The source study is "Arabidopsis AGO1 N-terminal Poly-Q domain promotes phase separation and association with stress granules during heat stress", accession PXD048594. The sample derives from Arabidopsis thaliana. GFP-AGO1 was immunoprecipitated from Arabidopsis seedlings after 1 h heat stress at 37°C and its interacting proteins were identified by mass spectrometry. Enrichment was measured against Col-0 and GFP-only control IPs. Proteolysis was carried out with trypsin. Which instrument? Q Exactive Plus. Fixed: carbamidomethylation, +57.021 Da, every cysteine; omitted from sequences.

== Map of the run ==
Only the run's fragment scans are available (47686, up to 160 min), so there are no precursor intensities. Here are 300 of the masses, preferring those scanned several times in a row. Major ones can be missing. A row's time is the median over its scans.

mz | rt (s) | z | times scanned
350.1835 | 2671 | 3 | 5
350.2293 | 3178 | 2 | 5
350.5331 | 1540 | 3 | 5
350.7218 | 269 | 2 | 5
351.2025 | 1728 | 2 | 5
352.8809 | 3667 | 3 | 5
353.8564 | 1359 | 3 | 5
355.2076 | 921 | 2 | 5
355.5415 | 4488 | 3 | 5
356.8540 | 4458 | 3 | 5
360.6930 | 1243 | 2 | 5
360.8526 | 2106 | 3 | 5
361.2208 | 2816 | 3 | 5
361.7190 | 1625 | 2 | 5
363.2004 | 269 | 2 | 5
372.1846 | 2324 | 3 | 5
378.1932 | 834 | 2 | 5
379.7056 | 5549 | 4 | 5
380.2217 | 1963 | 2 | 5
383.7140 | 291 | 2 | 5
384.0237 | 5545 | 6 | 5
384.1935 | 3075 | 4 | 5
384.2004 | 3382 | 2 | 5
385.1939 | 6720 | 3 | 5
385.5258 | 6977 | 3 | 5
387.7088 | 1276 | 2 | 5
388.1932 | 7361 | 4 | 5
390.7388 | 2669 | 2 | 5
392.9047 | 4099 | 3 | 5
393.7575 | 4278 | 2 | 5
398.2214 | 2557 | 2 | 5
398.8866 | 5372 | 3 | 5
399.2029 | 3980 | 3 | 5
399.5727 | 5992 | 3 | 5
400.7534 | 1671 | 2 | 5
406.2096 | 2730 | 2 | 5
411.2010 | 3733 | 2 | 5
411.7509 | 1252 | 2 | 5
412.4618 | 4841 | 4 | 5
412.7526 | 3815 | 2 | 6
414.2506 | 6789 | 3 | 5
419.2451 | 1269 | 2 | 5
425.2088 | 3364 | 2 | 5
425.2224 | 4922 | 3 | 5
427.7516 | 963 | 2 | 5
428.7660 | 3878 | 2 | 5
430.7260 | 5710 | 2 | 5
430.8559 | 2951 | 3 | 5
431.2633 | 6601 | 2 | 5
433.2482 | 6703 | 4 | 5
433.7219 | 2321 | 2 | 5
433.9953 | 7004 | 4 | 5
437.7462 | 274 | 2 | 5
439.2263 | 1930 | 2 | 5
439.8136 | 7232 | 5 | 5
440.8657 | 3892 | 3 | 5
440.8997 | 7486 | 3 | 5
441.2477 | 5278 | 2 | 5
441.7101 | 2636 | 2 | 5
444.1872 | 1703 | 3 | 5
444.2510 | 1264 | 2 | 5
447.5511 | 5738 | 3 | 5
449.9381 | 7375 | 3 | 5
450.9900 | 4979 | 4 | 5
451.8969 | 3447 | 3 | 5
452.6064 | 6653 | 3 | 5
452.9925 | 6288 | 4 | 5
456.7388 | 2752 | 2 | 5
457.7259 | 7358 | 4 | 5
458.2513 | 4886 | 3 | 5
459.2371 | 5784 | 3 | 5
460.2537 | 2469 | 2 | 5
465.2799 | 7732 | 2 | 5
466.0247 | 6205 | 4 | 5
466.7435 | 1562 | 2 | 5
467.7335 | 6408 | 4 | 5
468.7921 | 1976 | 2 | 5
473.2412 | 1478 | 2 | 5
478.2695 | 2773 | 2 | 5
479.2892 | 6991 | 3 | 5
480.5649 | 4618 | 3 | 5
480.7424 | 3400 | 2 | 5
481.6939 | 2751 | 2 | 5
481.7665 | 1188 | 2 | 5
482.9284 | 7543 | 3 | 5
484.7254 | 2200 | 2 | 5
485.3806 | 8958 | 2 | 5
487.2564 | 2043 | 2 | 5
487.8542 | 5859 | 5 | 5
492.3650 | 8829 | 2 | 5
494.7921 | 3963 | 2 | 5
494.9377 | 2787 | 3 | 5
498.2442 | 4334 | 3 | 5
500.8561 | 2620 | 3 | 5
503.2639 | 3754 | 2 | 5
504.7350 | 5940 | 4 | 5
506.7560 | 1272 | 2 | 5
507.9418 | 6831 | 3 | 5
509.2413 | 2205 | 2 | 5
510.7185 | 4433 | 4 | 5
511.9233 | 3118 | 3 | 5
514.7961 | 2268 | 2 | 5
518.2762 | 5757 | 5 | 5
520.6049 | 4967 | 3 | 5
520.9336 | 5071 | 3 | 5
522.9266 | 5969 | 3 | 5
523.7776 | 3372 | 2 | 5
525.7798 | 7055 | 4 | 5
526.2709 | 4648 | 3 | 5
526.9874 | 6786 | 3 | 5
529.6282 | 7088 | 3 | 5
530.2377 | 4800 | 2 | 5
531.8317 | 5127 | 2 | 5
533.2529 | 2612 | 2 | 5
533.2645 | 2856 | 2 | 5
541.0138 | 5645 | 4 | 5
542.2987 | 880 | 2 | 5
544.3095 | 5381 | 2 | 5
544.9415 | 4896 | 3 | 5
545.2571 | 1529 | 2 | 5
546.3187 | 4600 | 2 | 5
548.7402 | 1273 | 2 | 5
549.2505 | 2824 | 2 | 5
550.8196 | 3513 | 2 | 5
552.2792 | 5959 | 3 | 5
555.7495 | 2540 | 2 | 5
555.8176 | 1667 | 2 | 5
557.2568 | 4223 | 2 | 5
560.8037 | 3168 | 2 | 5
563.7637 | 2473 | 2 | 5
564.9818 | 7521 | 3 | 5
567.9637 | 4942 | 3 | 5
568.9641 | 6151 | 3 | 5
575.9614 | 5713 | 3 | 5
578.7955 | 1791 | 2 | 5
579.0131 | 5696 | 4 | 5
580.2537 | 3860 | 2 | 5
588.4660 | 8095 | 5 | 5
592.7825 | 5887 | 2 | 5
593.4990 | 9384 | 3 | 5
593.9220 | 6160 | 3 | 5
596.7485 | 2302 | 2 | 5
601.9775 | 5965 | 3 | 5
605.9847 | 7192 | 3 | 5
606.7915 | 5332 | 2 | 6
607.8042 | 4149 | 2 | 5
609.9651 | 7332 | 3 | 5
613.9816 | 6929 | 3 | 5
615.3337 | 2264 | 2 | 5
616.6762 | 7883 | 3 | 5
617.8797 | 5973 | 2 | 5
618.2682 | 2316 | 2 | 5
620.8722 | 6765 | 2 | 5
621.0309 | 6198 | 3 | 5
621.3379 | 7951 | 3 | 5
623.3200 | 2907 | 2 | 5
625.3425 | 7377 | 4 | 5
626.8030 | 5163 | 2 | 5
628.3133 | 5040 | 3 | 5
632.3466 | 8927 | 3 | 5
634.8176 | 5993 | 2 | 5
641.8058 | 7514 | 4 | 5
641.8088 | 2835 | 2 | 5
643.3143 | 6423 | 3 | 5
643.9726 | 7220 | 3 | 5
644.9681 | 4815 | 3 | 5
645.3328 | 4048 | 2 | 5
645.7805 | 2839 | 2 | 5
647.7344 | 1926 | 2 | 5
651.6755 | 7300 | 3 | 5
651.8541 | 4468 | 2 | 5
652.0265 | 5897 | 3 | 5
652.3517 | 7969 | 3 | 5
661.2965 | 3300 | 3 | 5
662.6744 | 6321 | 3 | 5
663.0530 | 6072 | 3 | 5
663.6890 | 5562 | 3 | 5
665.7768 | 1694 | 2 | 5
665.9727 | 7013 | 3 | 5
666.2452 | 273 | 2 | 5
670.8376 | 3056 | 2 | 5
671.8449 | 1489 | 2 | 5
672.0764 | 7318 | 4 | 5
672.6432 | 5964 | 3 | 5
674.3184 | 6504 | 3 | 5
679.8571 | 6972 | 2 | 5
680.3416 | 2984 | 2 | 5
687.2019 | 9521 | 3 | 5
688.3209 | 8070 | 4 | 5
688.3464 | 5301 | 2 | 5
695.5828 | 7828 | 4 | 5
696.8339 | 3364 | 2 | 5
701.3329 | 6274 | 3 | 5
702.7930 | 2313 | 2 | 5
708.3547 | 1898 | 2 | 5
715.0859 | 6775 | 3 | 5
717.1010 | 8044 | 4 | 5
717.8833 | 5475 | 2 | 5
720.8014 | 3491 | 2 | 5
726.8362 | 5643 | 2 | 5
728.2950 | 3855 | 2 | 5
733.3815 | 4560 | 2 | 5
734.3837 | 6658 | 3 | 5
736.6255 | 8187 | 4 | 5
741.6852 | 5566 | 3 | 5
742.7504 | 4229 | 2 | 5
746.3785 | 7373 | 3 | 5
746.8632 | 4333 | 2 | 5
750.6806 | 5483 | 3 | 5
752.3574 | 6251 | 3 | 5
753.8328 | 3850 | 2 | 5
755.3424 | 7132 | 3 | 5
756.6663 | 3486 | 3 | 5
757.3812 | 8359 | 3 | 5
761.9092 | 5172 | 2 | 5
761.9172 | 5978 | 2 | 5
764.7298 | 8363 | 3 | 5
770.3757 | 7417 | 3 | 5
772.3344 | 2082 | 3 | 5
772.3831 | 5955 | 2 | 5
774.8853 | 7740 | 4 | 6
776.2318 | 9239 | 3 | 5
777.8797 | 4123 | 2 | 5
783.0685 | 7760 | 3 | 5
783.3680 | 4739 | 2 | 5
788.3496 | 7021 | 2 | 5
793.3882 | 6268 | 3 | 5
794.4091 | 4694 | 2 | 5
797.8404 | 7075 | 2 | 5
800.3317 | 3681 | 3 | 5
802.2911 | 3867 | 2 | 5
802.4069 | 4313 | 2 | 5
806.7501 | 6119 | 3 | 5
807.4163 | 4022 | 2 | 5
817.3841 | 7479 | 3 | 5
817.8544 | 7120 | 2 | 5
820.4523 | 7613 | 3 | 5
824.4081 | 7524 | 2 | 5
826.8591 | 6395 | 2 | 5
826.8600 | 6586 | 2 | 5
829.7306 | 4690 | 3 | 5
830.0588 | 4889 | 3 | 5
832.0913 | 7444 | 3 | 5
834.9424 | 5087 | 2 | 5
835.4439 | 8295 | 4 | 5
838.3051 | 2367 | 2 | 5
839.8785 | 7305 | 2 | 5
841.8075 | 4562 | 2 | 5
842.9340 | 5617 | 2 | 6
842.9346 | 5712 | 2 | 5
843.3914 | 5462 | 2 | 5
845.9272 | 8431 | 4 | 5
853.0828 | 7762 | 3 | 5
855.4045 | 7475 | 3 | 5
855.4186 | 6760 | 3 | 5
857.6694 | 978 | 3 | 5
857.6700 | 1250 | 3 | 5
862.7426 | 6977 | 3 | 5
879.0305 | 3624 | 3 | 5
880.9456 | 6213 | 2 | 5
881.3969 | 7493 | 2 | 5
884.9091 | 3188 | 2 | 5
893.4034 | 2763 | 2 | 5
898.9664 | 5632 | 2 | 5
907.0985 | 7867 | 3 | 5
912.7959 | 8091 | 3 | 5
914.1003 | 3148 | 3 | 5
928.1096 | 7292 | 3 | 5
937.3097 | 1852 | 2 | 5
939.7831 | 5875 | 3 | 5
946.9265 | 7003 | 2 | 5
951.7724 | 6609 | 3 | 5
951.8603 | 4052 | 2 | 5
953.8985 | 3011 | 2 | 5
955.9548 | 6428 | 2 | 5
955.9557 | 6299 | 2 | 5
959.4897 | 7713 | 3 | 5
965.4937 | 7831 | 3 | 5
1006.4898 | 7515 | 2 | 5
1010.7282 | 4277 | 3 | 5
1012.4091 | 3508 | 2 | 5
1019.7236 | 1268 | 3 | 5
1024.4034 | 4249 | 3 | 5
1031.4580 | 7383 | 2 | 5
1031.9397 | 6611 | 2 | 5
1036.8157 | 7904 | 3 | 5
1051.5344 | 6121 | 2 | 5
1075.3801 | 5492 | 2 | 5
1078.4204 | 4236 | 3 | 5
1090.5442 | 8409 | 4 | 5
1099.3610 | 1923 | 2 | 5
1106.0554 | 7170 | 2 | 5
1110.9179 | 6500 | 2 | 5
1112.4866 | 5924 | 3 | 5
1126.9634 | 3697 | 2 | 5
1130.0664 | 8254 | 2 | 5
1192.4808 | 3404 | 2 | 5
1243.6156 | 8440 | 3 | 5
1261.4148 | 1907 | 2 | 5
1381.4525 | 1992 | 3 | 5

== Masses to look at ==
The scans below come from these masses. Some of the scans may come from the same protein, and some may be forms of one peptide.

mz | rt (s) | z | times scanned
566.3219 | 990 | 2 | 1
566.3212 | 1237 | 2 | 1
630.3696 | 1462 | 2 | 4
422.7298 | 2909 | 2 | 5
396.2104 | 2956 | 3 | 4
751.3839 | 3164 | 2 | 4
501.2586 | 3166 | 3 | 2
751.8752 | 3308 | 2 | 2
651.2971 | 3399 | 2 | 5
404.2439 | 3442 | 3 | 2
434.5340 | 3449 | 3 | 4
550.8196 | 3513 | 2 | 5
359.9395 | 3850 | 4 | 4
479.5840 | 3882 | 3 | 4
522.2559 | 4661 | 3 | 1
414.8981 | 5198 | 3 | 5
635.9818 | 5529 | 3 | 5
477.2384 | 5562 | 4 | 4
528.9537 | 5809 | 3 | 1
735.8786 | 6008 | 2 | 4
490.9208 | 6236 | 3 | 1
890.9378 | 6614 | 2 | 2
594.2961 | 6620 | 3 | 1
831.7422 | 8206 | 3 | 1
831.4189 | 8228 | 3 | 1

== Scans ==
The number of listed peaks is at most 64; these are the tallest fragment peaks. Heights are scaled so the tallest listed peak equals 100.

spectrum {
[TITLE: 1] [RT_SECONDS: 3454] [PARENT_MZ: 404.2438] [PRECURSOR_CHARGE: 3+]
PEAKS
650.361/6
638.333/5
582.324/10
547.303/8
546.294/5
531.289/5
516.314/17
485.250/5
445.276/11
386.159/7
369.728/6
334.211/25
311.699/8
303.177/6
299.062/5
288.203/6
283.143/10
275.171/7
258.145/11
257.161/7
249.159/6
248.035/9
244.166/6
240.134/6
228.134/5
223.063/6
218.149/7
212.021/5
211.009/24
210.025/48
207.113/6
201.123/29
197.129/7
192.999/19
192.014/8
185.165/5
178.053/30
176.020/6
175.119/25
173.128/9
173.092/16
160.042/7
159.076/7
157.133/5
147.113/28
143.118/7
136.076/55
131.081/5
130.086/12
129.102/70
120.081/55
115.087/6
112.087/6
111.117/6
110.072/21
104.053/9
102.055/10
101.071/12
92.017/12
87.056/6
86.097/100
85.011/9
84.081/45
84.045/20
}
Peptide matches:
#1 (pyro)-QKKDVIAAVQK [secure, 99%]
Source protein: Nucleolin 1 (NUCL1, Q9FVQ1)
Marked peaks: [(86.097, "immonium L/I"), (129.102, "y1-H2O"), (84.081, "immonium K-NH3"), (147.113, "y1"), (84.045, "a1"), (516.314, "y5"), (130.086, "y1-NH3"), (101.071, "immonium Q"), (445.276, "y4"), (258.145, "y2-NH3"), (582.324, "b5"), (257.161, "y2-H2O"), (275.171, "y2"), (240.134, "b2")]

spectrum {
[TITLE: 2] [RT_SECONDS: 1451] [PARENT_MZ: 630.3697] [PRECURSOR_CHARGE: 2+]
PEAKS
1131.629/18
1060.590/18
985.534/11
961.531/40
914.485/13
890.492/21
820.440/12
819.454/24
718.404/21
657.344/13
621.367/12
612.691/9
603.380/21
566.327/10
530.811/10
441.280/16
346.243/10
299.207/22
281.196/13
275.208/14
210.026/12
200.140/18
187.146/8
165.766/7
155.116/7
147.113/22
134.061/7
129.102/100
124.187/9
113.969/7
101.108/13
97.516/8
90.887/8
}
Peptide matches:
#1 KAVAATN(deam)GTVAKK [secure, 99%]
Source protein: Nucleolin 1 (NUCL1, Q9FVQ1)
Marked peaks: [(129.102, "y1-H2O"), (961.531, "y10"), (819.454, "y8"), (147.113, "y1"), (299.207, "b3"), (718.404, "y7"), (603.380, "y6"), (890.492, "y9"), (1060.590, "y11"), (200.140, "b2"), (1131.629, "y12"), (441.280, "b5"), (275.208, "y2"), (101.108, "a1"), (281.196, "b3-H2O"), (657.344, "b7"), (914.485, "b10"), (621.367, "precursor-H2O^2"), (985.534, "b11"), (566.327, "y12^2"), (346.243, "y3"), (530.811, "y11^2")]

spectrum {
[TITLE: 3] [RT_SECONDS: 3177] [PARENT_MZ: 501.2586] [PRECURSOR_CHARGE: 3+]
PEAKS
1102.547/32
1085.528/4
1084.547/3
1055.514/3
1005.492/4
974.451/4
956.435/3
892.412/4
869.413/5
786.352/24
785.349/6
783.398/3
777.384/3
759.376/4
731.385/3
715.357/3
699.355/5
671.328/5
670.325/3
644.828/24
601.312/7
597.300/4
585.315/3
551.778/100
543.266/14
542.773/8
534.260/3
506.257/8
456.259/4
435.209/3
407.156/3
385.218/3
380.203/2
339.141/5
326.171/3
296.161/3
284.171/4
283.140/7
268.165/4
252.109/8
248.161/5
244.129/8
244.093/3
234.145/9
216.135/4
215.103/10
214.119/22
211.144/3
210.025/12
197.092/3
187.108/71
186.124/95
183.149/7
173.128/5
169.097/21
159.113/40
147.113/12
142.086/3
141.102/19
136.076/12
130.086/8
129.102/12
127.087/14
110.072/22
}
Peptide matches:
#1 NVSVPIDRDTGNSK [secure, 99%]
Source protein: Nucleolin 1 (NUCL1, Q9FVQ1)
Marked peaks: [(551.778, "y10^2"), (186.124, "a2"), (187.108, "VS internal"), (159.113, "VS-CO internal"), (1102.547, "y10"), (644.828, "y12^2"), (214.119, "b2"), (169.097, "VS-H2O internal"), (543.266, "y10-NH3^2"), (129.102, "y1-H2O"), (147.113, "y1"), (234.145, "y2"), (542.773, "y10-H2O^2"), (130.086, "y1-NH3"), (506.257, "y5"), (601.312, "y11^2"), (283.140, "b3-H2O"), (183.149, "PI-CO internal"), (597.300, "PIDRD internal"), (759.376, "y7-H2O"), (892.412, "y8"), (1085.528, "y10-NH3"), (1005.492, "y9"), (216.135, "y2-H2O"), (1084.547, "y10-H2O"), (777.384, "y7"), (197.092, "b2-NH3"), (326.171, "PID internal"), (385.218, "IDR internal"), (211.144, "PI internal")]

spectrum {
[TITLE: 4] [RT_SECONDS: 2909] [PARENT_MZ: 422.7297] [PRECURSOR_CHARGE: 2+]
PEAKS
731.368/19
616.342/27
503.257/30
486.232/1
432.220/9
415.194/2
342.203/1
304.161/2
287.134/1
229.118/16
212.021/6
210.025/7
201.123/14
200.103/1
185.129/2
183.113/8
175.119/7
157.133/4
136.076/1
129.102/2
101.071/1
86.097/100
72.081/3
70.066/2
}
Peptide matches:
#1 LDIAQER [secure, 99%]
Source protein: Nucleolin 1 (NUCL1, Q9FVQ1)
Marked peaks: [(86.097, "immonium L/I"), (503.257, "y4"), (616.342, "y5"), (731.368, "y6"), (229.118, "b2"), (201.123, "a2"), (432.220, "y3"), (175.119, "y1"), (157.133, "IA-CO internal"), (304.161, "y2"), (415.194, "y3-NH3"), (185.129, "IA internal"), (486.232, "y4-NH3"), (287.134, "y2-NH3"), (101.071, "immonium Q"), (342.203, "b3"), (200.103, "AQ internal")]

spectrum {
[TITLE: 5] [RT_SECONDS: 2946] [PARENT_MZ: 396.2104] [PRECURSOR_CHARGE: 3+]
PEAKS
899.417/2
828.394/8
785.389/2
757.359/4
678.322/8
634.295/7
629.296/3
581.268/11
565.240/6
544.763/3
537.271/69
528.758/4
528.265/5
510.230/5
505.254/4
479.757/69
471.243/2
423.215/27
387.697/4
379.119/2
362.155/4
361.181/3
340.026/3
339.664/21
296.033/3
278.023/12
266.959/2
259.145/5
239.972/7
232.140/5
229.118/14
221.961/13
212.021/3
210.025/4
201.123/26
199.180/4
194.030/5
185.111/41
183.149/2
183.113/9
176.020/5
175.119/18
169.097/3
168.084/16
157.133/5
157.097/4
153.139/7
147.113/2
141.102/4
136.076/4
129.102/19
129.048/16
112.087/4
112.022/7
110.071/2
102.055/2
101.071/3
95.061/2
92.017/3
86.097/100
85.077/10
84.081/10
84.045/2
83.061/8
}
Peptide matches:
#1 LDIAQERGER [secure, 99%]
Source protein: Nucleolin 1 (NUCL1, Q9FVQ1)
Marked peaks: [(86.097, "immonium L/I"), (479.757, "y8^2"), (537.271, "y9^2"), (423.215, "y7^2"), (201.123, "a2"), (175.119, "y1"), (229.118, "b2"), (828.394, "y7-NH3"), (259.145, "y4^2"), (528.265, "y9-H2O^2"), (757.359, "y6-NH3"), (112.087, "immonium R-NH3"), (387.697, "y6^2"), (528.758, "y9-NH3^2"), (629.296, "y5-NH3"), (101.071, "immonium Q"), (361.181, "y3"), (84.045, "immonium E-H2O"), (471.243, "y8-NH3^2"), (102.055, "immonium E")]

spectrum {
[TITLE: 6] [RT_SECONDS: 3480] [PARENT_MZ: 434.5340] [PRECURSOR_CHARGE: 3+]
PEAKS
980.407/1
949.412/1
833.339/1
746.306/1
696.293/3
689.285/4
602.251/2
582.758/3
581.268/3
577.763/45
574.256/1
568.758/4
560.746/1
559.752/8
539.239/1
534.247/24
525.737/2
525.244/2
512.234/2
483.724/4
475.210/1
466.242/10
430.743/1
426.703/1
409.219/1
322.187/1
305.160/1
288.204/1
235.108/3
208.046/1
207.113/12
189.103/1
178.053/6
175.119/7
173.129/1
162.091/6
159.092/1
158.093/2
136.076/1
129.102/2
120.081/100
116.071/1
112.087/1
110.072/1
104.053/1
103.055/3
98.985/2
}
Peptide matches:
#1 FSTNRDDGSFR [secure, 99%]
Source protein: Nucleolin 1 (NUCL1, Q9FVQ1)
Marked peaks: [(120.081, "immonium F"), (577.763, "y10^2"), (534.247, "y9^2"), (207.113, "a2"), (466.242, "y4"), (175.119, "y1"), (568.758, "y10-H2O^2"), (483.724, "y8^2"), (581.268, "y5"), (235.108, "b2"), (696.293, "y6"), (158.093, "y1-NH3"), (525.244, "y9-H2O^2"), (525.737, "y9-NH3^2"), (475.210, "y8-NH3^2"), (305.160, "y2-NH3"), (980.407, "b9"), (112.087, "immonium R-NH3"), (322.187, "y2"), (949.412, "y8-NH3"), (409.219, "y3"), (426.703, "y7^2")]

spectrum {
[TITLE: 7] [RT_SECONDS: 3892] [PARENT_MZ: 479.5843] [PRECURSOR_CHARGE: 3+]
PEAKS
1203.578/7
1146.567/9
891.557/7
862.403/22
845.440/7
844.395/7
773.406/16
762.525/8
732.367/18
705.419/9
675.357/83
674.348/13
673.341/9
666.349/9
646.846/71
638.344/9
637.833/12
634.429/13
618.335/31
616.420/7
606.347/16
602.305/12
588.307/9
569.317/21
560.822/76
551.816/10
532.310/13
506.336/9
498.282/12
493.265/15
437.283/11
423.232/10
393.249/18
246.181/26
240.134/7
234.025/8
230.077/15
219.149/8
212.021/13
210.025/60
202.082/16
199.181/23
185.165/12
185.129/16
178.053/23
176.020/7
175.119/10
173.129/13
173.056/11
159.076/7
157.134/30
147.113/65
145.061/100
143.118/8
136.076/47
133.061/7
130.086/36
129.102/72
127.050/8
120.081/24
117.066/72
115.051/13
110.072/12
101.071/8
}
Peptide matches:
#1 SGGDGGDEKKIFVK [secure, 99%]
Source protein: Nucleolin 1 (NUCL1, Q9FVQ1)
Marked peaks: [(145.061, "b2"), (675.357, "y13^2"), (560.822, "y10^2"), (117.066, "a2"), (129.102, "y1-H2O"), (646.846, "y12^2"), (147.113, "y1"), (130.086, "y1-NH3"), (618.335, "y11^2"), (246.181, "y2"), (120.081, "immonium F"), (393.249, "y3"), (202.082, "b3"), (230.077, "GGD internal"), (634.429, "y5"), (115.051, "GG internal"), (532.310, "y9^2"), (437.283, "y7-H2O^2"), (173.056, "GD internal"), (551.816, "y10-H2O^2"), (666.349, "y13-H2O^2"), (506.336, "y4"), (762.525, "y6"), (127.050, "b2-H2O")]

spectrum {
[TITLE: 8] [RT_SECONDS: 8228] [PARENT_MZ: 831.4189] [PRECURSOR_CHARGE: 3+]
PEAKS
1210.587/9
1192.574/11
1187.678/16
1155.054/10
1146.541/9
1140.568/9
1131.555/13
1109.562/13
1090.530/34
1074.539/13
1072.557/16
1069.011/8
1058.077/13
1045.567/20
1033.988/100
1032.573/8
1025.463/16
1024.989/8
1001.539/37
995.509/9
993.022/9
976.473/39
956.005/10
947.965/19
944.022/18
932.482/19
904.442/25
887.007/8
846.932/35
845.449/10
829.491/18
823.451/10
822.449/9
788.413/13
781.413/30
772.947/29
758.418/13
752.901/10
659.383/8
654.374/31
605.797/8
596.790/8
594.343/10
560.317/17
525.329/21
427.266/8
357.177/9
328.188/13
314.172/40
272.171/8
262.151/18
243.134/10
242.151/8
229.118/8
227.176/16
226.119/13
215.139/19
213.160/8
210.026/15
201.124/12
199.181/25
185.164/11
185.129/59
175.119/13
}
Peptide matches:
#1 ALELNGSDMGGGFYLVVDEPRPR [probable, 90%]
Source protein: Nucleolin 1 (NUCL1, Q9FVQ1)
Marked peaks: [(185.129, "b2"), (314.172, "b3"), (976.473, "y18^2"), (846.932, "y15^2"), (654.374, "y5"), (781.413, "y14^2"), (904.442, "y16^2"), (525.329, "y4"), (947.965, "y17^2"), (175.119, "y1"), (752.901, "y13^2"), (357.177, "ELN internal"), (1024.989, "y19-NH3^2"), (272.171, "y2")]

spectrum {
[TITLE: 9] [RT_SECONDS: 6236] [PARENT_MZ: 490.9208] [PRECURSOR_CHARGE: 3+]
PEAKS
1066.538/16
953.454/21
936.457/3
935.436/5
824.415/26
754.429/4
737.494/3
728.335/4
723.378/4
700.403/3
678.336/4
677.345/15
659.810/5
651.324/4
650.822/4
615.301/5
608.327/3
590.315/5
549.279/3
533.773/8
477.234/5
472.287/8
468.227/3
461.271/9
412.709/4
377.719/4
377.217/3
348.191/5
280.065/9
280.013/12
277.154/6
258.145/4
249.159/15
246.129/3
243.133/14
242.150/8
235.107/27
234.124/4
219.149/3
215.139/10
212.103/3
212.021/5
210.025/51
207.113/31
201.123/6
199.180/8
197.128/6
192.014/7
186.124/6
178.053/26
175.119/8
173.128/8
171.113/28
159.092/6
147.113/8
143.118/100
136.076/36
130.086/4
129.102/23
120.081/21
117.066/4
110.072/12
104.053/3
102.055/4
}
Peptide matches:
#1 GIAYLEFSEGKEK [secure, 99%]
Source protein: Nucleolin 1 (NUCL1, Q9FVQ1)
Marked peaks: [(143.118, "a2"), (136.076, "immonium Y"), (207.113, "AY-CO internal"), (171.113, "b2"), (235.107, "AY internal"), (824.415, "y7"), (129.102, "y1-H2O"), (120.081, "immonium F"), (953.454, "y8"), (1066.538, "y9"), (249.159, "YL-CO internal"), (677.345, "y6"), (243.133, "LE internal"), (215.139, "LE-CO internal"), (461.271, "y4"), (147.113, "y1"), (242.150, "b3"), (533.773, "y9^2"), (277.154, "YL internal"), (186.124, "GK internal"), (348.191, "IAY internal"), (615.301, "y10^2"), (935.436, "y8-H2O"), (590.315, "y5"), (477.234, "y8^2"), (102.055, "immonium E"), (651.324, "y11^2 M+1"), (130.086, "y1-NH3"), (650.822, "y11^2"), (412.709, "y7^2"), (258.145, "y2-H2O"), (468.227, "y8-H2O^2")]

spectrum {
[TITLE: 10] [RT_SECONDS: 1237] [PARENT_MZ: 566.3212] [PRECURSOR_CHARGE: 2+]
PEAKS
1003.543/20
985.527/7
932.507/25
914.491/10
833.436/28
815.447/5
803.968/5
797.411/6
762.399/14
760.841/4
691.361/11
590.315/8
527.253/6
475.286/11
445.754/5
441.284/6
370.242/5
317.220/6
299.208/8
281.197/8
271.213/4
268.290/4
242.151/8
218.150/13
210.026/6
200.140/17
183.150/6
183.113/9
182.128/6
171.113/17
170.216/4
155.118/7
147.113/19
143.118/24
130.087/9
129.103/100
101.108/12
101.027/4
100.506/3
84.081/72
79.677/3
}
Compared with scan 2, this peptide measures about 128.10 Da lighter. Recurring here: that scan's b2, b3, b5, b10, b11 and y1. Moved by the same mass: that scan's y3 to 218.150 (y2 here), y6 to 475.286 (y5 here), y7 to 590.315 (y6 here), y8 to 691.361 (y7 here), y9 to 762.399 (y8 here).
Peptide matches:
#1 KAVAATN(deam)GTVAK [secure, 98%]
Source protein: Nucleolin 1 (NUCL1, Q9FVQ1)
Marked peaks: [(129.103, "y1-H2O"), (84.081, "immonium K-NH3"), (833.436, "y9"), (932.507, "y10"), (143.118, "AV-CO internal"), (1003.543, "y11"), (147.113, "y1"), (200.140, "b2"), (171.113, "AV internal"), (762.399, "y8"), (218.150, "y2"), (101.108, "a1"), (475.286, "y5"), (691.361, "y7"), (914.491, "b10"), (130.087, "y1-NH3"), (183.113, "b2-NH3"), (281.197, "b3-H2O"), (242.151, "AVA internal"), (590.315, "y6"), (299.208, "b3"), (985.527, "b11"), (182.128, "b2-H2O"), (797.411, "b9-H2O"), (317.220, "y3"), (441.284, "b5"), (370.242, "b4"), (271.213, "a3")]

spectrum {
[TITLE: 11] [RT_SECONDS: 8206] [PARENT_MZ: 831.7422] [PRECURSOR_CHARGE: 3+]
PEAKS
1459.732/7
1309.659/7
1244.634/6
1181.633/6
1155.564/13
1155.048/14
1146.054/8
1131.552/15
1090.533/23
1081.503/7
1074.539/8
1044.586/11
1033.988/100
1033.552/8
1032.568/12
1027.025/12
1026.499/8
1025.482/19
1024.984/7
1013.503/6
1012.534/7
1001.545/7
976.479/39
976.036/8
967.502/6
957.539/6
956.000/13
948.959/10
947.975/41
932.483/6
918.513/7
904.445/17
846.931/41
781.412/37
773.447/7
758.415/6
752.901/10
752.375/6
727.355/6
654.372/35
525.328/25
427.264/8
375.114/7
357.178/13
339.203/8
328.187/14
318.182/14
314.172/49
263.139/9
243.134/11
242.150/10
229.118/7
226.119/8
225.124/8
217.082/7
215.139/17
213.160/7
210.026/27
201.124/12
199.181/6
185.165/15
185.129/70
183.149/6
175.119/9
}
Against scan 8, the neutral mass is about 0.97 Da heavier. The peaks in common include that scan's y1, y4, y5, y13^2, y14^2, y15^2, y16^2 and y18^2.
Peptide matches:
#1 ALELN(deam)GSDMGGGFYLVVDEPRPR [secure, 99%]
Source protein: Nucleolin 1 (NUCL1, Q9FVQ1)
Marked peaks: [(1033.988, "y19^2"), (185.129, "b2"), (314.172, "b3"), (846.931, "y15^2"), (976.479, "y18^2"), (781.412, "y14^2"), (654.372, "y5"), (525.328, "y4"), (1090.533, "y20^2"), (1025.482, "y19-NH3^2"), (904.445, "y16^2"), (215.139, "LE-CO internal"), (185.165, "LV-CO internal"), (1155.048, "y21^2"), (201.124, "LN(deam)-CO internal"), (243.134, "LE internal"), (752.901, "y13^2"), (175.119, "y1"), (225.124, "LE-H2O internal"), (1146.054, "y21-H2O^2"), (229.118, "LN(deam) internal"), (375.114, "N(deam)GSD internal"), (1024.984, "y19-H2O^2"), (213.160, "LV internal"), (727.355, "y20^3"), (752.375, "y6-NH3")]

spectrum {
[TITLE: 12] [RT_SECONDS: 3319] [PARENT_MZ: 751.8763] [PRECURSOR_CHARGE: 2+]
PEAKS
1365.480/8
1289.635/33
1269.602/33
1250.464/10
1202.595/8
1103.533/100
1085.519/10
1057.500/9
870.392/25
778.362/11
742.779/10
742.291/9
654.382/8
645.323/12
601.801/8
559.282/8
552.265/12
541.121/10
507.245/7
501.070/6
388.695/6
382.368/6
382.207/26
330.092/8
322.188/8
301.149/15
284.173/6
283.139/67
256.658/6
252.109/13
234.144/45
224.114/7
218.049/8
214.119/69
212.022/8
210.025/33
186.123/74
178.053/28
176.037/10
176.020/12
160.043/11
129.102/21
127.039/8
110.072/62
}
Against scan 3, the neutral mass is about 0.98 Da heavier. Recurring here: scan 3's b2 and y2. Moved by the same mass, divided by the ion's charge: scan 3's y5 to 507.245, y7 to 778.362, y10 to 1103.533, y10^2 to 552.265, y11^2 to 601.801.
Peptide matches:
#1 NVSVPIDRDTGN(deam)SK [probable, 90%]
Source protein: Nucleolin 1 (NUCL1, Q9FVQ1)
Marked peaks: [(1103.533, "y10"), (186.123, "a2"), (214.119, "b2"), (283.139, "b3-H2O"), (234.144, "y2"), (1289.635, "y12"), (1269.602, "b12"), (382.207, "b4-H2O"), (129.102, "y1-H2O"), (301.149, "b3"), (645.323, "y12^2"), (552.265, "y10^2"), (778.362, "y7"), (1085.519, "y10-H2O"), (1202.595, "y11"), (601.801, "y11^2"), (507.245, "y5")]

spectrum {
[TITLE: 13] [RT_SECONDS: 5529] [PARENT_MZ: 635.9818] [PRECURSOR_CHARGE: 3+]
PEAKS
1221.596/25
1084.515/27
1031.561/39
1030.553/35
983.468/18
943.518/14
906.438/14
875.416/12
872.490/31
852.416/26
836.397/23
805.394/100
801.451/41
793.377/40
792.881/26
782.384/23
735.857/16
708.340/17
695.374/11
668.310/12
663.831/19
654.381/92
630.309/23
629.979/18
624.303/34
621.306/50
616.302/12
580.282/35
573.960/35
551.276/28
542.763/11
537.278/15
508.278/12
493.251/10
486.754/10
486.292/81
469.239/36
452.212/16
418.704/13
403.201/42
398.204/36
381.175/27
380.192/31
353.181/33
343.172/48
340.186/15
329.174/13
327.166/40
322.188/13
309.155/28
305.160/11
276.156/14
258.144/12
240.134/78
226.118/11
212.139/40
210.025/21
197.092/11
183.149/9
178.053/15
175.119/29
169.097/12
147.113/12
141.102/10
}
Peptide matches:
#1 GERGERPAFTPQSGNFR [secure, 99%]
Source protein: Nucleolin 1 (NUCL1, Q9FVQ1)
Marked peaks: [(805.394, "y7"), (343.172, "b3"), (403.201, "y7^2"), (327.166, "TPQ internal"), (793.377, "b15^2 M+1"), (573.960, "y15^3"), (580.282, "y5"), (175.119, "y1"), (551.276, "b10^2"), (309.155, "TPQ-H2O internal"), (1084.515, "b10-NH3"), (792.881, "b15^2"), (1221.596, "y11"), (782.384, "b7"), (836.397, "b8-NH3"), (630.309, "precursor-NH3^3"), (663.831, "b12^2"), (983.468, "b9-NH3"), (629.979, "precursor-H2O^3"), (708.340, "y6"), (735.857, "b14^2"), (906.438, "y8"), (418.704, "b8-NH3^2"), (322.188, "y2"), (668.310, "b6-NH3"), (305.160, "y2-NH3"), (542.763, "b10-NH3^2"), (493.251, "y4")]

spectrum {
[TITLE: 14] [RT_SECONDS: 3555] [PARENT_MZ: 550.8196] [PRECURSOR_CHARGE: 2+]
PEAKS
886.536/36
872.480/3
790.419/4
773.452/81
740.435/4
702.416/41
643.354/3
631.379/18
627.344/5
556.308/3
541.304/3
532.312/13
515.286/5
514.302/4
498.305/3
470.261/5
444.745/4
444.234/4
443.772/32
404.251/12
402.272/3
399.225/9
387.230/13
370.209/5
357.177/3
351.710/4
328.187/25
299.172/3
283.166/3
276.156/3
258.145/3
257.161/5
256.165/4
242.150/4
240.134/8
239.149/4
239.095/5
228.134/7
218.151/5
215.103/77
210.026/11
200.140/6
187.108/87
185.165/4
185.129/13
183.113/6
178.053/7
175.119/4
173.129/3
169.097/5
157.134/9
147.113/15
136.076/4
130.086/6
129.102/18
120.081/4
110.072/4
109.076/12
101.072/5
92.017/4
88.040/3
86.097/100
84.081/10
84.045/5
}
Peptide matches:
#1 DVIAAVQKEK [secure, 99%]
Source protein: Nucleolin 1 (NUCL1, Q9FVQ1)
Marked peaks: [(86.097, "immonium L/I"), (187.108, "a2"), (773.452, "y7"), (215.103, "b2"), (702.416, "y6"), (886.536, "y8"), (443.772, "y8^2"), (328.187, "b3"), (631.379, "y5"), (129.102, "y1-H2O"), (147.113, "y1"), (185.129, "IA internal"), (387.230, "y7^2"), (532.312, "y4"), (404.251, "y3"), (84.081, "immonium K-NH3"), (399.225, "b4"), (157.134, "IA-CO internal"), (228.134, "VQ internal"), (200.140, "VQ-CO internal"), (130.086, "y1-NH3"), (370.209, "AAVQ internal"), (101.072, "immonium Q"), (470.261, "b5"), (257.161, "QK internal"), (84.045, "immonium E-H2O"), (515.286, "y4-NH3"), (351.710, "y6^2"), (256.165, "IAA internal"), (514.302, "y4-H2O"), (242.150, "AAV internal"), (299.172, "AVQ internal"), (276.156, "y2"), (88.040, "a1"), (258.145, "y2-H2O")]

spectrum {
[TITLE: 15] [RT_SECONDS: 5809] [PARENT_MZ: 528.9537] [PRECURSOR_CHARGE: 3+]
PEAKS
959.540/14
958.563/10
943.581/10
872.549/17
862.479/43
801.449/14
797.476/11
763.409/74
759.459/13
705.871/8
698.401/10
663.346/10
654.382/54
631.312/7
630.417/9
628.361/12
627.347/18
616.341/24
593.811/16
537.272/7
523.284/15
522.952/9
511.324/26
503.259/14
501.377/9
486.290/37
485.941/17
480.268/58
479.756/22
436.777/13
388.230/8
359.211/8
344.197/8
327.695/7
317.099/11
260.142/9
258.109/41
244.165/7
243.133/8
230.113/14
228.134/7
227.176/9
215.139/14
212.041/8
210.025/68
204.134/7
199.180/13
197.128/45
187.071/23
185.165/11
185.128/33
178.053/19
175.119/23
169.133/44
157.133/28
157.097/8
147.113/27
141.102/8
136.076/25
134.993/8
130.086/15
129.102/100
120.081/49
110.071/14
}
Against scan 5, this peptide measures about 398.23 Da heavier. Recurring here: scan 5's y1, y8^2 and y9^2. Shifted by that mass: scan 5's b2 to 627.347 (b5 here).
Peptide matches:
#1 EIRLDIAQERGER [probable, 90%]
Source protein: Nucleolin 1 (NUCL1, Q9FVQ1)
Marked peaks: [(175.119, "y1"), (479.756, "y8^2"), (627.347, "b5"), (485.941, "y12^3"), (593.811, "y10^2"), (523.284, "precursor-H2O^3 M+1"), (215.139, "a2"), (663.346, "y11-NH3^2"), (522.952, "precursor-H2O^3"), (705.871, "b12^2"), (243.133, "b2"), (537.272, "y9^2")]
Likely also present: VPVFLDGGVR/2 at m/z 529.80, with b2 197.128, y4 388.230, y5 503.259, y6 616.341, y7 763.409, y8 862.479

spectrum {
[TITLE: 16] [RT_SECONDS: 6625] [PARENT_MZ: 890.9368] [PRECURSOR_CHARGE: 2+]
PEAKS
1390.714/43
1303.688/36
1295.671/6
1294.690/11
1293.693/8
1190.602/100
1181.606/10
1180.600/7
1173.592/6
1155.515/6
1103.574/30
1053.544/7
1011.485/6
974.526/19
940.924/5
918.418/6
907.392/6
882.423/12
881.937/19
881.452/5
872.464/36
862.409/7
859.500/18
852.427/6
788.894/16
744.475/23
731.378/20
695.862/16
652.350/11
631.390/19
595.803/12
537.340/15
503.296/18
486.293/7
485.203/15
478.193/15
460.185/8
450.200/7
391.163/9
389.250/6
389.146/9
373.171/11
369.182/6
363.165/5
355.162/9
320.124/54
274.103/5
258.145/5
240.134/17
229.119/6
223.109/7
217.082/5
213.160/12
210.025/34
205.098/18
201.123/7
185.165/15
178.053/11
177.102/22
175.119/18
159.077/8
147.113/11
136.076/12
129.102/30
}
Peptide matches:
#1 GFDASLSEDDIKNTLR [secure, 99%]
Source protein: Nucleolin 1 (NUCL1, Q9FVQ1)
Marked peaks: [(1190.602, "y10"), (320.124, "b3"), (1390.714, "y12"), (1303.688, "y11"), (1103.574, "y9"), (744.475, "y6"), (177.102, "a2"), (731.378, "y13^2"), (881.937, "precursor-H2O^2"), (974.526, "y8"), (631.390, "y5"), (205.098, "b2"), (503.296, "y4"), (175.119, "y1"), (859.500, "y7"), (788.894, "y14^2"), (695.862, "y12^2"), (478.193, "b5"), (595.803, "y10^2"), (882.423, "precursor-NH3^2"), (652.350, "y11^2"), (391.163, "b4"), (460.185, "b5-H2O"), (159.077, "AS internal"), (450.200, "a5"), (201.123, "SL internal"), (229.119, "DI internal"), (389.250, "y3"), (363.165, "a4"), (274.103, "DAS internal"), (217.082, "SE internal")]

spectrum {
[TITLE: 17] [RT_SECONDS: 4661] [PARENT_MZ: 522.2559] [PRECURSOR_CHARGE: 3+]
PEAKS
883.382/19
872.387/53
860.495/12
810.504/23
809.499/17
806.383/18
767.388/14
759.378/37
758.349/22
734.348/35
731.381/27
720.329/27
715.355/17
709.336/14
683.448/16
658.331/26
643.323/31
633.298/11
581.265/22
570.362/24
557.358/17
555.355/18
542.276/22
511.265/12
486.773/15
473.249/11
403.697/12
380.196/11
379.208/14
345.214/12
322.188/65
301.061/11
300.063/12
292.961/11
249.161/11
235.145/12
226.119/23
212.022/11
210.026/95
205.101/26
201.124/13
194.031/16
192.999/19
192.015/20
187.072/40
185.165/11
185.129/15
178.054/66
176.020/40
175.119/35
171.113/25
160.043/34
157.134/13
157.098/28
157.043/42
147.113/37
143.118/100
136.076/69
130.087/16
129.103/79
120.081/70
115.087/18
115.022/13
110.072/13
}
Peptide matches:
#1 GERPAFTPQSGN(deam)FR [secure, 98%]
Source protein: Nucleolin 1 (NUCL1, Q9FVQ1)
Marked peaks: [(120.081, "immonium F"), (322.188, "y2"), (187.072, "b2"), (759.378, "b7"), (175.119, "y1"), (731.381, "a7"), (658.331, "b6"), (581.265, "y5"), (806.383, "y7"), (709.336, "y6"), (403.697, "y7^2"), (511.265, "b5"), (380.196, "b7^2")]

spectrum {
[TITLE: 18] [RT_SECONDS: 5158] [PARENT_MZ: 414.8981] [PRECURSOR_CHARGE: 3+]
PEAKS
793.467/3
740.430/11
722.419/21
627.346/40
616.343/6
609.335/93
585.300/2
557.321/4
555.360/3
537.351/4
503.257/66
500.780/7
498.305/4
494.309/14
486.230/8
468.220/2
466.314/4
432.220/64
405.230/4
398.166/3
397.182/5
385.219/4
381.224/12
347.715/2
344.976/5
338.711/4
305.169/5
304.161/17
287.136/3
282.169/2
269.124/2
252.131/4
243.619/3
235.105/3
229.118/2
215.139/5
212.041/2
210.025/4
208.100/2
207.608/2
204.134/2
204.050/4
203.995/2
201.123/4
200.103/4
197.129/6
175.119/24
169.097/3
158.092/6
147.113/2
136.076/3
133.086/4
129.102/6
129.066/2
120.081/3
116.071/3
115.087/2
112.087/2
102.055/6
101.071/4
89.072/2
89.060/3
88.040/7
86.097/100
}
Against scan 4, the neutral mass is about 398.23 Da heavier. Recurring here: that scan's y1, y2, y3, y4 and y5. Moved by the same mass: scan 4's b2 to 627.346 (b5 here), b3 to 740.430 (b6 here).
Peptide matches:
#1 EIRLDIAQER [secure, 99%]
Source protein: Nucleolin 1 (NUCL1, Q9FVQ1)
Marked peaks: [(86.097, "immonium L/I"), (609.335, "b5-H2O"), (503.257, "y4"), (432.220, "y3"), (627.346, "b5"), (175.119, "y1"), (722.419, "b6-H2O"), (304.161, "y2"), (494.309, "b4-H2O"), (381.224, "b3-H2O"), (740.430, "b6"), (486.230, "y4-NH3"), (88.040, "immonium D"), (500.780, "y8^2"), (616.343, "y5"), (158.092, "y1-NH3"), (102.055, "a1"), (215.139, "a2"), (305.169, "b5-H2O^2"), (201.123, "LD-CO internal"), (101.071, "immonium Q"), (200.103, "AQ internal"), (252.131, "y4^2"), (557.321, "y9^2"), (498.305, "IRLD internal"), (385.219, "RLD internal"), (287.136, "y2-NH3"), (243.619, "y4-NH3^2"), (112.087, "immonium R-NH3"), (207.608, "y3-H2O^2"), (208.100, "y3-NH3^2"), (229.118, "LD internal")]

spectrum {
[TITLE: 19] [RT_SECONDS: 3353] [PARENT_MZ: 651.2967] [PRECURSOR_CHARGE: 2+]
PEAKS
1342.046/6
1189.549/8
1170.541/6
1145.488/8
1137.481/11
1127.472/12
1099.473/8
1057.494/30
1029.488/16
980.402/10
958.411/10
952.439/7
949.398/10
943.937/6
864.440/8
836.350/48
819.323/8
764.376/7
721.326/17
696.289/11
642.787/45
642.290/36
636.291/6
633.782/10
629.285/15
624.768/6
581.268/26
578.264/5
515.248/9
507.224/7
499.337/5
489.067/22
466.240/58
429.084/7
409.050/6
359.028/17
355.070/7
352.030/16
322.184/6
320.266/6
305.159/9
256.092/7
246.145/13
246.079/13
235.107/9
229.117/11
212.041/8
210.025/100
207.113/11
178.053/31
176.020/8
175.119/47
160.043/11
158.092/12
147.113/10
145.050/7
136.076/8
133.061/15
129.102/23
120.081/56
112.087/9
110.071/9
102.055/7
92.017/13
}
The same neutral mass as scan 6, at another charge, but 2 min earlier. The peaks in common include scan 6's b2, b9, y1, y2, y4, y5 and y6.
Peptide matches:
#1 FSTNRDDGSFR [secure, 99%]
Source protein: Nucleolin 1 (NUCL1, Q9FVQ1)
Marked peaks: [(466.240, "y4"), (120.081, "immonium F"), (836.350, "b7"), (175.119, "y1"), (642.787, "precursor-NH3^2"), (642.290, "precursor-H2O^2"), (581.268, "y5"), (721.326, "b6"), (1127.472, "b10"), (158.092, "y1-NH3"), (1137.481, "y10-NH3"), (696.289, "y6"), (207.113, "a2"), (980.402, "b9"), (235.107, "b2"), (305.159, "y2-NH3"), (112.087, "immonium R-NH3"), (819.323, "b7-NH3"), (1099.473, "a10"), (322.184, "y2")]

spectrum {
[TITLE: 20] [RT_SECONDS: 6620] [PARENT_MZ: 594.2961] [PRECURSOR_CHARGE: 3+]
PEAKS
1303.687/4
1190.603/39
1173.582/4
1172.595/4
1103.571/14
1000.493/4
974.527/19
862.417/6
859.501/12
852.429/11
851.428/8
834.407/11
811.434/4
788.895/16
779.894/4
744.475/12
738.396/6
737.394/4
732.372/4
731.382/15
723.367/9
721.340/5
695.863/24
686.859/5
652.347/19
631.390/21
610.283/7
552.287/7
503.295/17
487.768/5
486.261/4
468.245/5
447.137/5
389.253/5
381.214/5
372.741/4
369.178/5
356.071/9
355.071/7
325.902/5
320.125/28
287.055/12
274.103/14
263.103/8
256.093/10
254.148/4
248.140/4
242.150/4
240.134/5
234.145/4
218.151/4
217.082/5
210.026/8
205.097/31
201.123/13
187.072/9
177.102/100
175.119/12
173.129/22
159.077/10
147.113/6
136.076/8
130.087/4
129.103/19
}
Same neutral mass as scan 16, at another charge and at about the same time. Shared peaks include that scan's y8, y9, y10, y11, y11^2, y12^2, y13^2 and y14^2.
Peptide matches:
#1 GFDASLSEDDIKNTLR [secure, 99%]
Source protein: Nucleolin 1 (NUCL1, Q9FVQ1)
Marked peaks: [(177.102, "a2"), (1190.603, "y10"), (205.097, "b2"), (320.125, "b3"), (695.863, "y12^2"), (173.129, "SL-CO internal"), (631.390, "y5"), (974.527, "y8"), (652.347, "y11^2"), (503.295, "y4"), (788.895, "y14^2"), (731.382, "y13^2"), (274.103, "DAS internal"), (1103.571, "y9"), (201.123, "SL internal"), (175.119, "y1"), (744.475, "y6"), (859.501, "y7"), (256.093, "DAS-H2O internal"), (159.077, "AS internal"), (187.072, "DA internal"), (263.103, "FD internal"), (552.287, "y9^2"), (487.768, "y8^2"), (447.137, "SEDD internal"), (686.859, "y12-H2O^2"), (217.082, "SE internal"), (389.253, "y3"), (1172.595, "y10-H2O"), (779.894, "y14-H2O^2"), (1303.687, "y11"), (372.741, "y6^2"), (1173.582, "y10-NH3")]
Likely also present: EKDILQTVQLNDYAK/3 at m/z 593.32, with y1 147.113, y2 218.151, y3 381.214, y5 610.283, y6 723.367, y7 851.428

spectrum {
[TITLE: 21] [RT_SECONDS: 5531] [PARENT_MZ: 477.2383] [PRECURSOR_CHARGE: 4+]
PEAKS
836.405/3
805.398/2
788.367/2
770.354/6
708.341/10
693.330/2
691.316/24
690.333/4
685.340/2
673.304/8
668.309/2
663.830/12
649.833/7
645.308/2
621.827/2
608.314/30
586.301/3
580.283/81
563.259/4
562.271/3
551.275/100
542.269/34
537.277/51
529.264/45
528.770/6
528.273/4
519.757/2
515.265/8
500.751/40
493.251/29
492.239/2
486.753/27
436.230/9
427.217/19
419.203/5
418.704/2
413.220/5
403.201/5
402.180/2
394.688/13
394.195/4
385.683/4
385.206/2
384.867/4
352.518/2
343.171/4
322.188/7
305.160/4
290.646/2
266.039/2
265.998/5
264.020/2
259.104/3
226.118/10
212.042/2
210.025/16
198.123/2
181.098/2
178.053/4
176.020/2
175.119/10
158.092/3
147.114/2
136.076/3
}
Same neutral mass as scan 13, at another charge and at about the same time. The peaks in common include scan 13's b12^2, y1, y2, y4, y5, y6, y7 and y7^2.
Peptide matches:
#1 GERGERPAFTPQSGNFR [secure, 99%]
Source protein: Nucleolin 1 (NUCL1, Q9FVQ1)
Marked peaks: [(551.275, "b10^2"), (580.283, "y5"), (500.751, "b9^2"), (542.269, "b10-H2O^2"), (493.251, "y4"), (691.316, "y6-NH3"), (427.217, "b8^2"), (394.688, "y7-NH3^2"), (663.830, "b12^2"), (708.341, "y6"), (226.118, "PQ internal"), (175.119, "y1"), (436.230, "y3"), (322.188, "y2"), (403.201, "y7^2"), (419.203, "y3-NH3"), (343.171, "b3"), (305.160, "y2-NH3"), (690.333, "y6-H2O"), (394.195, "y7-H2O^2"), (563.259, "y5-NH3"), (836.405, "b8-NH3"), (562.271, "y5-H2O"), (259.104, "SGN internal"), (158.092, "y1-NH3"), (805.398, "y7"), (198.123, "PQ-CO internal"), (788.367, "y7-NH3"), (685.340, "b6"), (418.704, "b8-NH3^2"), (290.646, "y5^2"), (668.309, "b6-NH3"), (492.239, "b9-NH3^2")]

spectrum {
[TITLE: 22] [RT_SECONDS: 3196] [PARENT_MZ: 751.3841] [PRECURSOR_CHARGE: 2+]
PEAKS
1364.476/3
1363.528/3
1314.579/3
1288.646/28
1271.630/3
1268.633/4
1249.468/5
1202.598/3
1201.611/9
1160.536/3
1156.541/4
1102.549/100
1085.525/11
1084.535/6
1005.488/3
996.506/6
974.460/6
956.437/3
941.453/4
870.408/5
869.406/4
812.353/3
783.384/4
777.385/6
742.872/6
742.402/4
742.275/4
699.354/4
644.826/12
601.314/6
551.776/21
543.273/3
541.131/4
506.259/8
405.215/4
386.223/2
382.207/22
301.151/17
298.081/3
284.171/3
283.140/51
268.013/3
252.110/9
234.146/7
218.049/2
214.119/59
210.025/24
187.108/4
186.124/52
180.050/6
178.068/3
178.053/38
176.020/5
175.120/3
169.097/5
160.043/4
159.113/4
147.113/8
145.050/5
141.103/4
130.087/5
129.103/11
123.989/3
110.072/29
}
The same neutral mass as scan 3, in a different charge state and at about the same time. Shared peaks include scan 3's y2, y5, y7, y9, y10, y10^2, y11^2 and y12^2.
Peptide matches:
#1 NVSVPIDRDTGNSK [secure, 99%]
Source protein: Nucleolin 1 (NUCL1, Q9FVQ1)
Marked peaks: [(1102.549, "y10"), (214.119, "b2"), (186.124, "a2"), (283.140, "b3-H2O"), (1288.646, "y12"), (382.207, "b4-H2O"), (551.776, "y10^2"), (301.151, "b3"), (644.826, "y12^2"), (129.103, "y1-H2O"), (1085.525, "y10-NH3"), (1201.611, "y11"), (147.113, "y1"), (506.259, "y5"), (234.146, "y2"), (777.385, "y7"), (742.872, "precursor-NH3^2"), (1084.535, "y10-H2O"), (996.506, "b9"), (601.314, "y11^2"), (169.097, "VS-H2O internal"), (130.087, "y1-NH3"), (159.113, "VS-CO internal"), (187.108, "VS internal"), (1268.633, "b12"), (405.215, "y4"), (1005.488, "y9"), (1271.630, "y12-NH3"), (543.273, "y10-NH3^2")]

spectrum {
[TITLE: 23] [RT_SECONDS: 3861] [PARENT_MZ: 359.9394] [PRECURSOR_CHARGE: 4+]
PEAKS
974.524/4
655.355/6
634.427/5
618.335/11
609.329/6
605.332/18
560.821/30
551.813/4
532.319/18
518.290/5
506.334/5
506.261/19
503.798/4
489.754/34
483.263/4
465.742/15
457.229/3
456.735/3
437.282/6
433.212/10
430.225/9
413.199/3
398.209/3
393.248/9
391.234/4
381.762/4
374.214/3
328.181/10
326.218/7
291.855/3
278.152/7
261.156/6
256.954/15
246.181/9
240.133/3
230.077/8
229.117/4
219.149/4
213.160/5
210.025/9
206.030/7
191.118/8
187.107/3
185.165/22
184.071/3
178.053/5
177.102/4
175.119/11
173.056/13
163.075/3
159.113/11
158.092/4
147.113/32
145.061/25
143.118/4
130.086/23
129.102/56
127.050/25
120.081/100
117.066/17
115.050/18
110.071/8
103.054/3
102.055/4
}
Same neutral mass as scan 7, in a different charge state. Recurring here: scan 7's b2, y1, y2, y3, y4, y5, y10^2 and y11^2.
Peptide matches:
#1 SGGDGGDEKKIFVK [secure, 99%]
Source protein: Nucleolin 1 (NUCL1, Q9FVQ1)
Marked peaks: [(120.081, "immonium F"), (129.102, "y1-H2O"), (147.113, "y1"), (560.821, "y10^2"), (145.061, "b2"), (127.050, "b2-H2O"), (130.086, "y1-NH3"), (115.050, "GG internal"), (117.066, "a2"), (173.056, "GD internal"), (618.335, "y11^2"), (246.181, "y2"), (393.248, "y3"), (230.077, "GGD internal"), (609.329, "y11-H2O^2"), (437.282, "y7-H2O^2"), (506.334, "y4"), (634.427, "y5"), (102.055, "immonium E"), (503.798, "y8^2"), (551.813, "y10-H2O^2"), (381.762, "y6^2"), (374.214, "y10^3"), (184.071, "b3-H2O")]

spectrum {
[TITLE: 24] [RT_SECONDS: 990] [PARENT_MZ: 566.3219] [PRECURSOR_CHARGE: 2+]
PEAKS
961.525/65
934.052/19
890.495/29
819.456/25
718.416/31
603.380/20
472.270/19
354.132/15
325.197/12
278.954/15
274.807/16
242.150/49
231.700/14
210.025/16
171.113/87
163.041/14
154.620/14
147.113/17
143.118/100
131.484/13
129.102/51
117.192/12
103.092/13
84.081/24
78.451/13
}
Relative to scan 2, the neutral mass is about 128.10 Da lighter. Recurring here: scan 2's y1, y6, y7, y8, y9 and y10. Shifted by that mass: that scan's b3 to 171.113 (b2 here).
Peptide matches:
#1 AVAATN(deam)GTVAKK [secure, 98%]
Source protein: Nucleolin 1 (NUCL1, Q9FVQ1)
Marked peaks: [(143.118, "a2"), (171.113, "b2"), (961.525, "y10"), (129.102, "y1-H2O"), (242.150, "b3"), (718.416, "y7"), (890.495, "y9"), (819.456, "y8"), (84.081, "immonium K-NH3"), (603.380, "y6"), (472.270, "y10-H2O^2"), (147.113, "y1")]

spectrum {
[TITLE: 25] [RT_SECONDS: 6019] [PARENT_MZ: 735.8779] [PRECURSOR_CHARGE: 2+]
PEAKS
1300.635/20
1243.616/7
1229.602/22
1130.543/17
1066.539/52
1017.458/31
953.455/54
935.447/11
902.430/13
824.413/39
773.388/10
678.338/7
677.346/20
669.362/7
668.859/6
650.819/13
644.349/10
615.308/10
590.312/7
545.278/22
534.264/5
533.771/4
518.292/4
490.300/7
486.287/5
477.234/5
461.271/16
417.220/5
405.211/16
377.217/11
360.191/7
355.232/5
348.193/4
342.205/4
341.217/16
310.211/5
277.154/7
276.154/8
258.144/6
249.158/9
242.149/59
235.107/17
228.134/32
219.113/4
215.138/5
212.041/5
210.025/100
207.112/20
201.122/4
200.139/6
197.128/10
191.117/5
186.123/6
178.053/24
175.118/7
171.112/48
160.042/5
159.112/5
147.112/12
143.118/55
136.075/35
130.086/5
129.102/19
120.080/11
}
The same neutral mass as scan 9, in a different charge state, but 4 min earlier. Shared peaks include scan 9's y6, y7, y8, y8^2, y9, y9^2, y10^2 and y11^2.
Peptide matches:
#1 GIAYLEFSEGKEK [secure, 99%]
Source protein: Nucleolin 1 (NUCL1, Q9FVQ1)
Marked peaks: [(242.149, "b3"), (143.118, "a2"), (953.455, "y8"), (1066.539, "y9"), (171.112, "b2"), (824.413, "y7"), (136.075, "immonium Y"), (1229.602, "y10"), (207.112, "AY-CO internal"), (677.346, "y6"), (1300.635, "y11"), (129.102, "y1-H2O"), (235.107, "AY internal"), (461.271, "y4"), (405.211, "b4"), (650.819, "y11^2"), (147.112, "y1"), (377.217, "a4"), (935.447, "y8-H2O"), (120.080, "immonium F"), (615.308, "y10^2"), (249.158, "YL-CO internal"), (276.154, "y2"), (590.312, "y5"), (277.154, "YL internal"), (490.300, "a5"), (258.144, "y2-H2O"), (186.123, "GK internal"), (477.234, "y8^2"), (130.086, "y1-NH3"), (518.292, "b5"), (348.193, "IAY internal"), (533.771, "y9^2")]

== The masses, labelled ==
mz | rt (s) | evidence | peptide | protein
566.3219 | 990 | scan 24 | AVAATN(deam)GTVAKK | NUCL1
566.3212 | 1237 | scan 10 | KAVAATN(deam)GTVAK | NUCL1
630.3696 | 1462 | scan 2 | KAVAATN(deam)GTVAKK | NUCL1
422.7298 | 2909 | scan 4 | LDIAQER | NUCL1
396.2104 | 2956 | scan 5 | LDIAQERGER | NUCL1
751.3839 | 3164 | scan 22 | NVSVPIDRDTGNSK | NUCL1
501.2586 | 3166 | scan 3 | NVSVPIDRDTGNSK | NUCL1
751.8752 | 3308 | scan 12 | NVSVPIDRDTGN(deam)SK | NUCL1
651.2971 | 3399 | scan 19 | FSTNRDDGSFR | NUCL1
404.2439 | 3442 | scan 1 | (pyro)-QKKDVIAAVQK | NUCL1
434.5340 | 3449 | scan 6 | FSTNRDDGSFR | NUCL1
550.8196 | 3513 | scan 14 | DVIAAVQKEK | NUCL1
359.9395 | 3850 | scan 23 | SGGDGGDEKKIFVK | NUCL1
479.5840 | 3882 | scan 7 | SGGDGGDEKKIFVK | NUCL1
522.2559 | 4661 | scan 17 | GERPAFTPQSGN(deam)FR | NUCL1
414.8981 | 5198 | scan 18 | EIRLDIAQER | NUCL1
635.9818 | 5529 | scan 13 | GERGERPAFTPQSGNFR | NUCL1
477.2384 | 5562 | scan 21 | GERGERPAFTPQSGNFR | NUCL1
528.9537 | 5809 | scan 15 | EIRLDIAQERGER | NUCL1
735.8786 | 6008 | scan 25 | GIAYLEFSEGKEK | NUCL1
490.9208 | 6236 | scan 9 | GIAYLEFSEGKEK | NUCL1
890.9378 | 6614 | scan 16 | GFDASLSEDDIKNTLR | NUCL1
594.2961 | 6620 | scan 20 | GFDASLSEDDIKNTLR | NUCL1
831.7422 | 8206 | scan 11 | ALELN(deam)GSDMGGGFYLVVDEPRPR | NUCL1
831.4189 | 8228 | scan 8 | ALELNGSDMGGGFYLVVDEPRPR | NUCL1

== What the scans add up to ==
- Scans 1, 2, 3, 4, 5, 6, 7, 8, 9, 10, 11, 12, 13, 14, 15, 16, 17, 18, 19, 20, 21, 22, 23, 24 and 25: 17 peptides of Nucleolin 1 (NUCL1, Q9FVQ1). These scans cover residues 40-52, 106-118, 328-338, 366-422 and 433-482 of its 557 residues.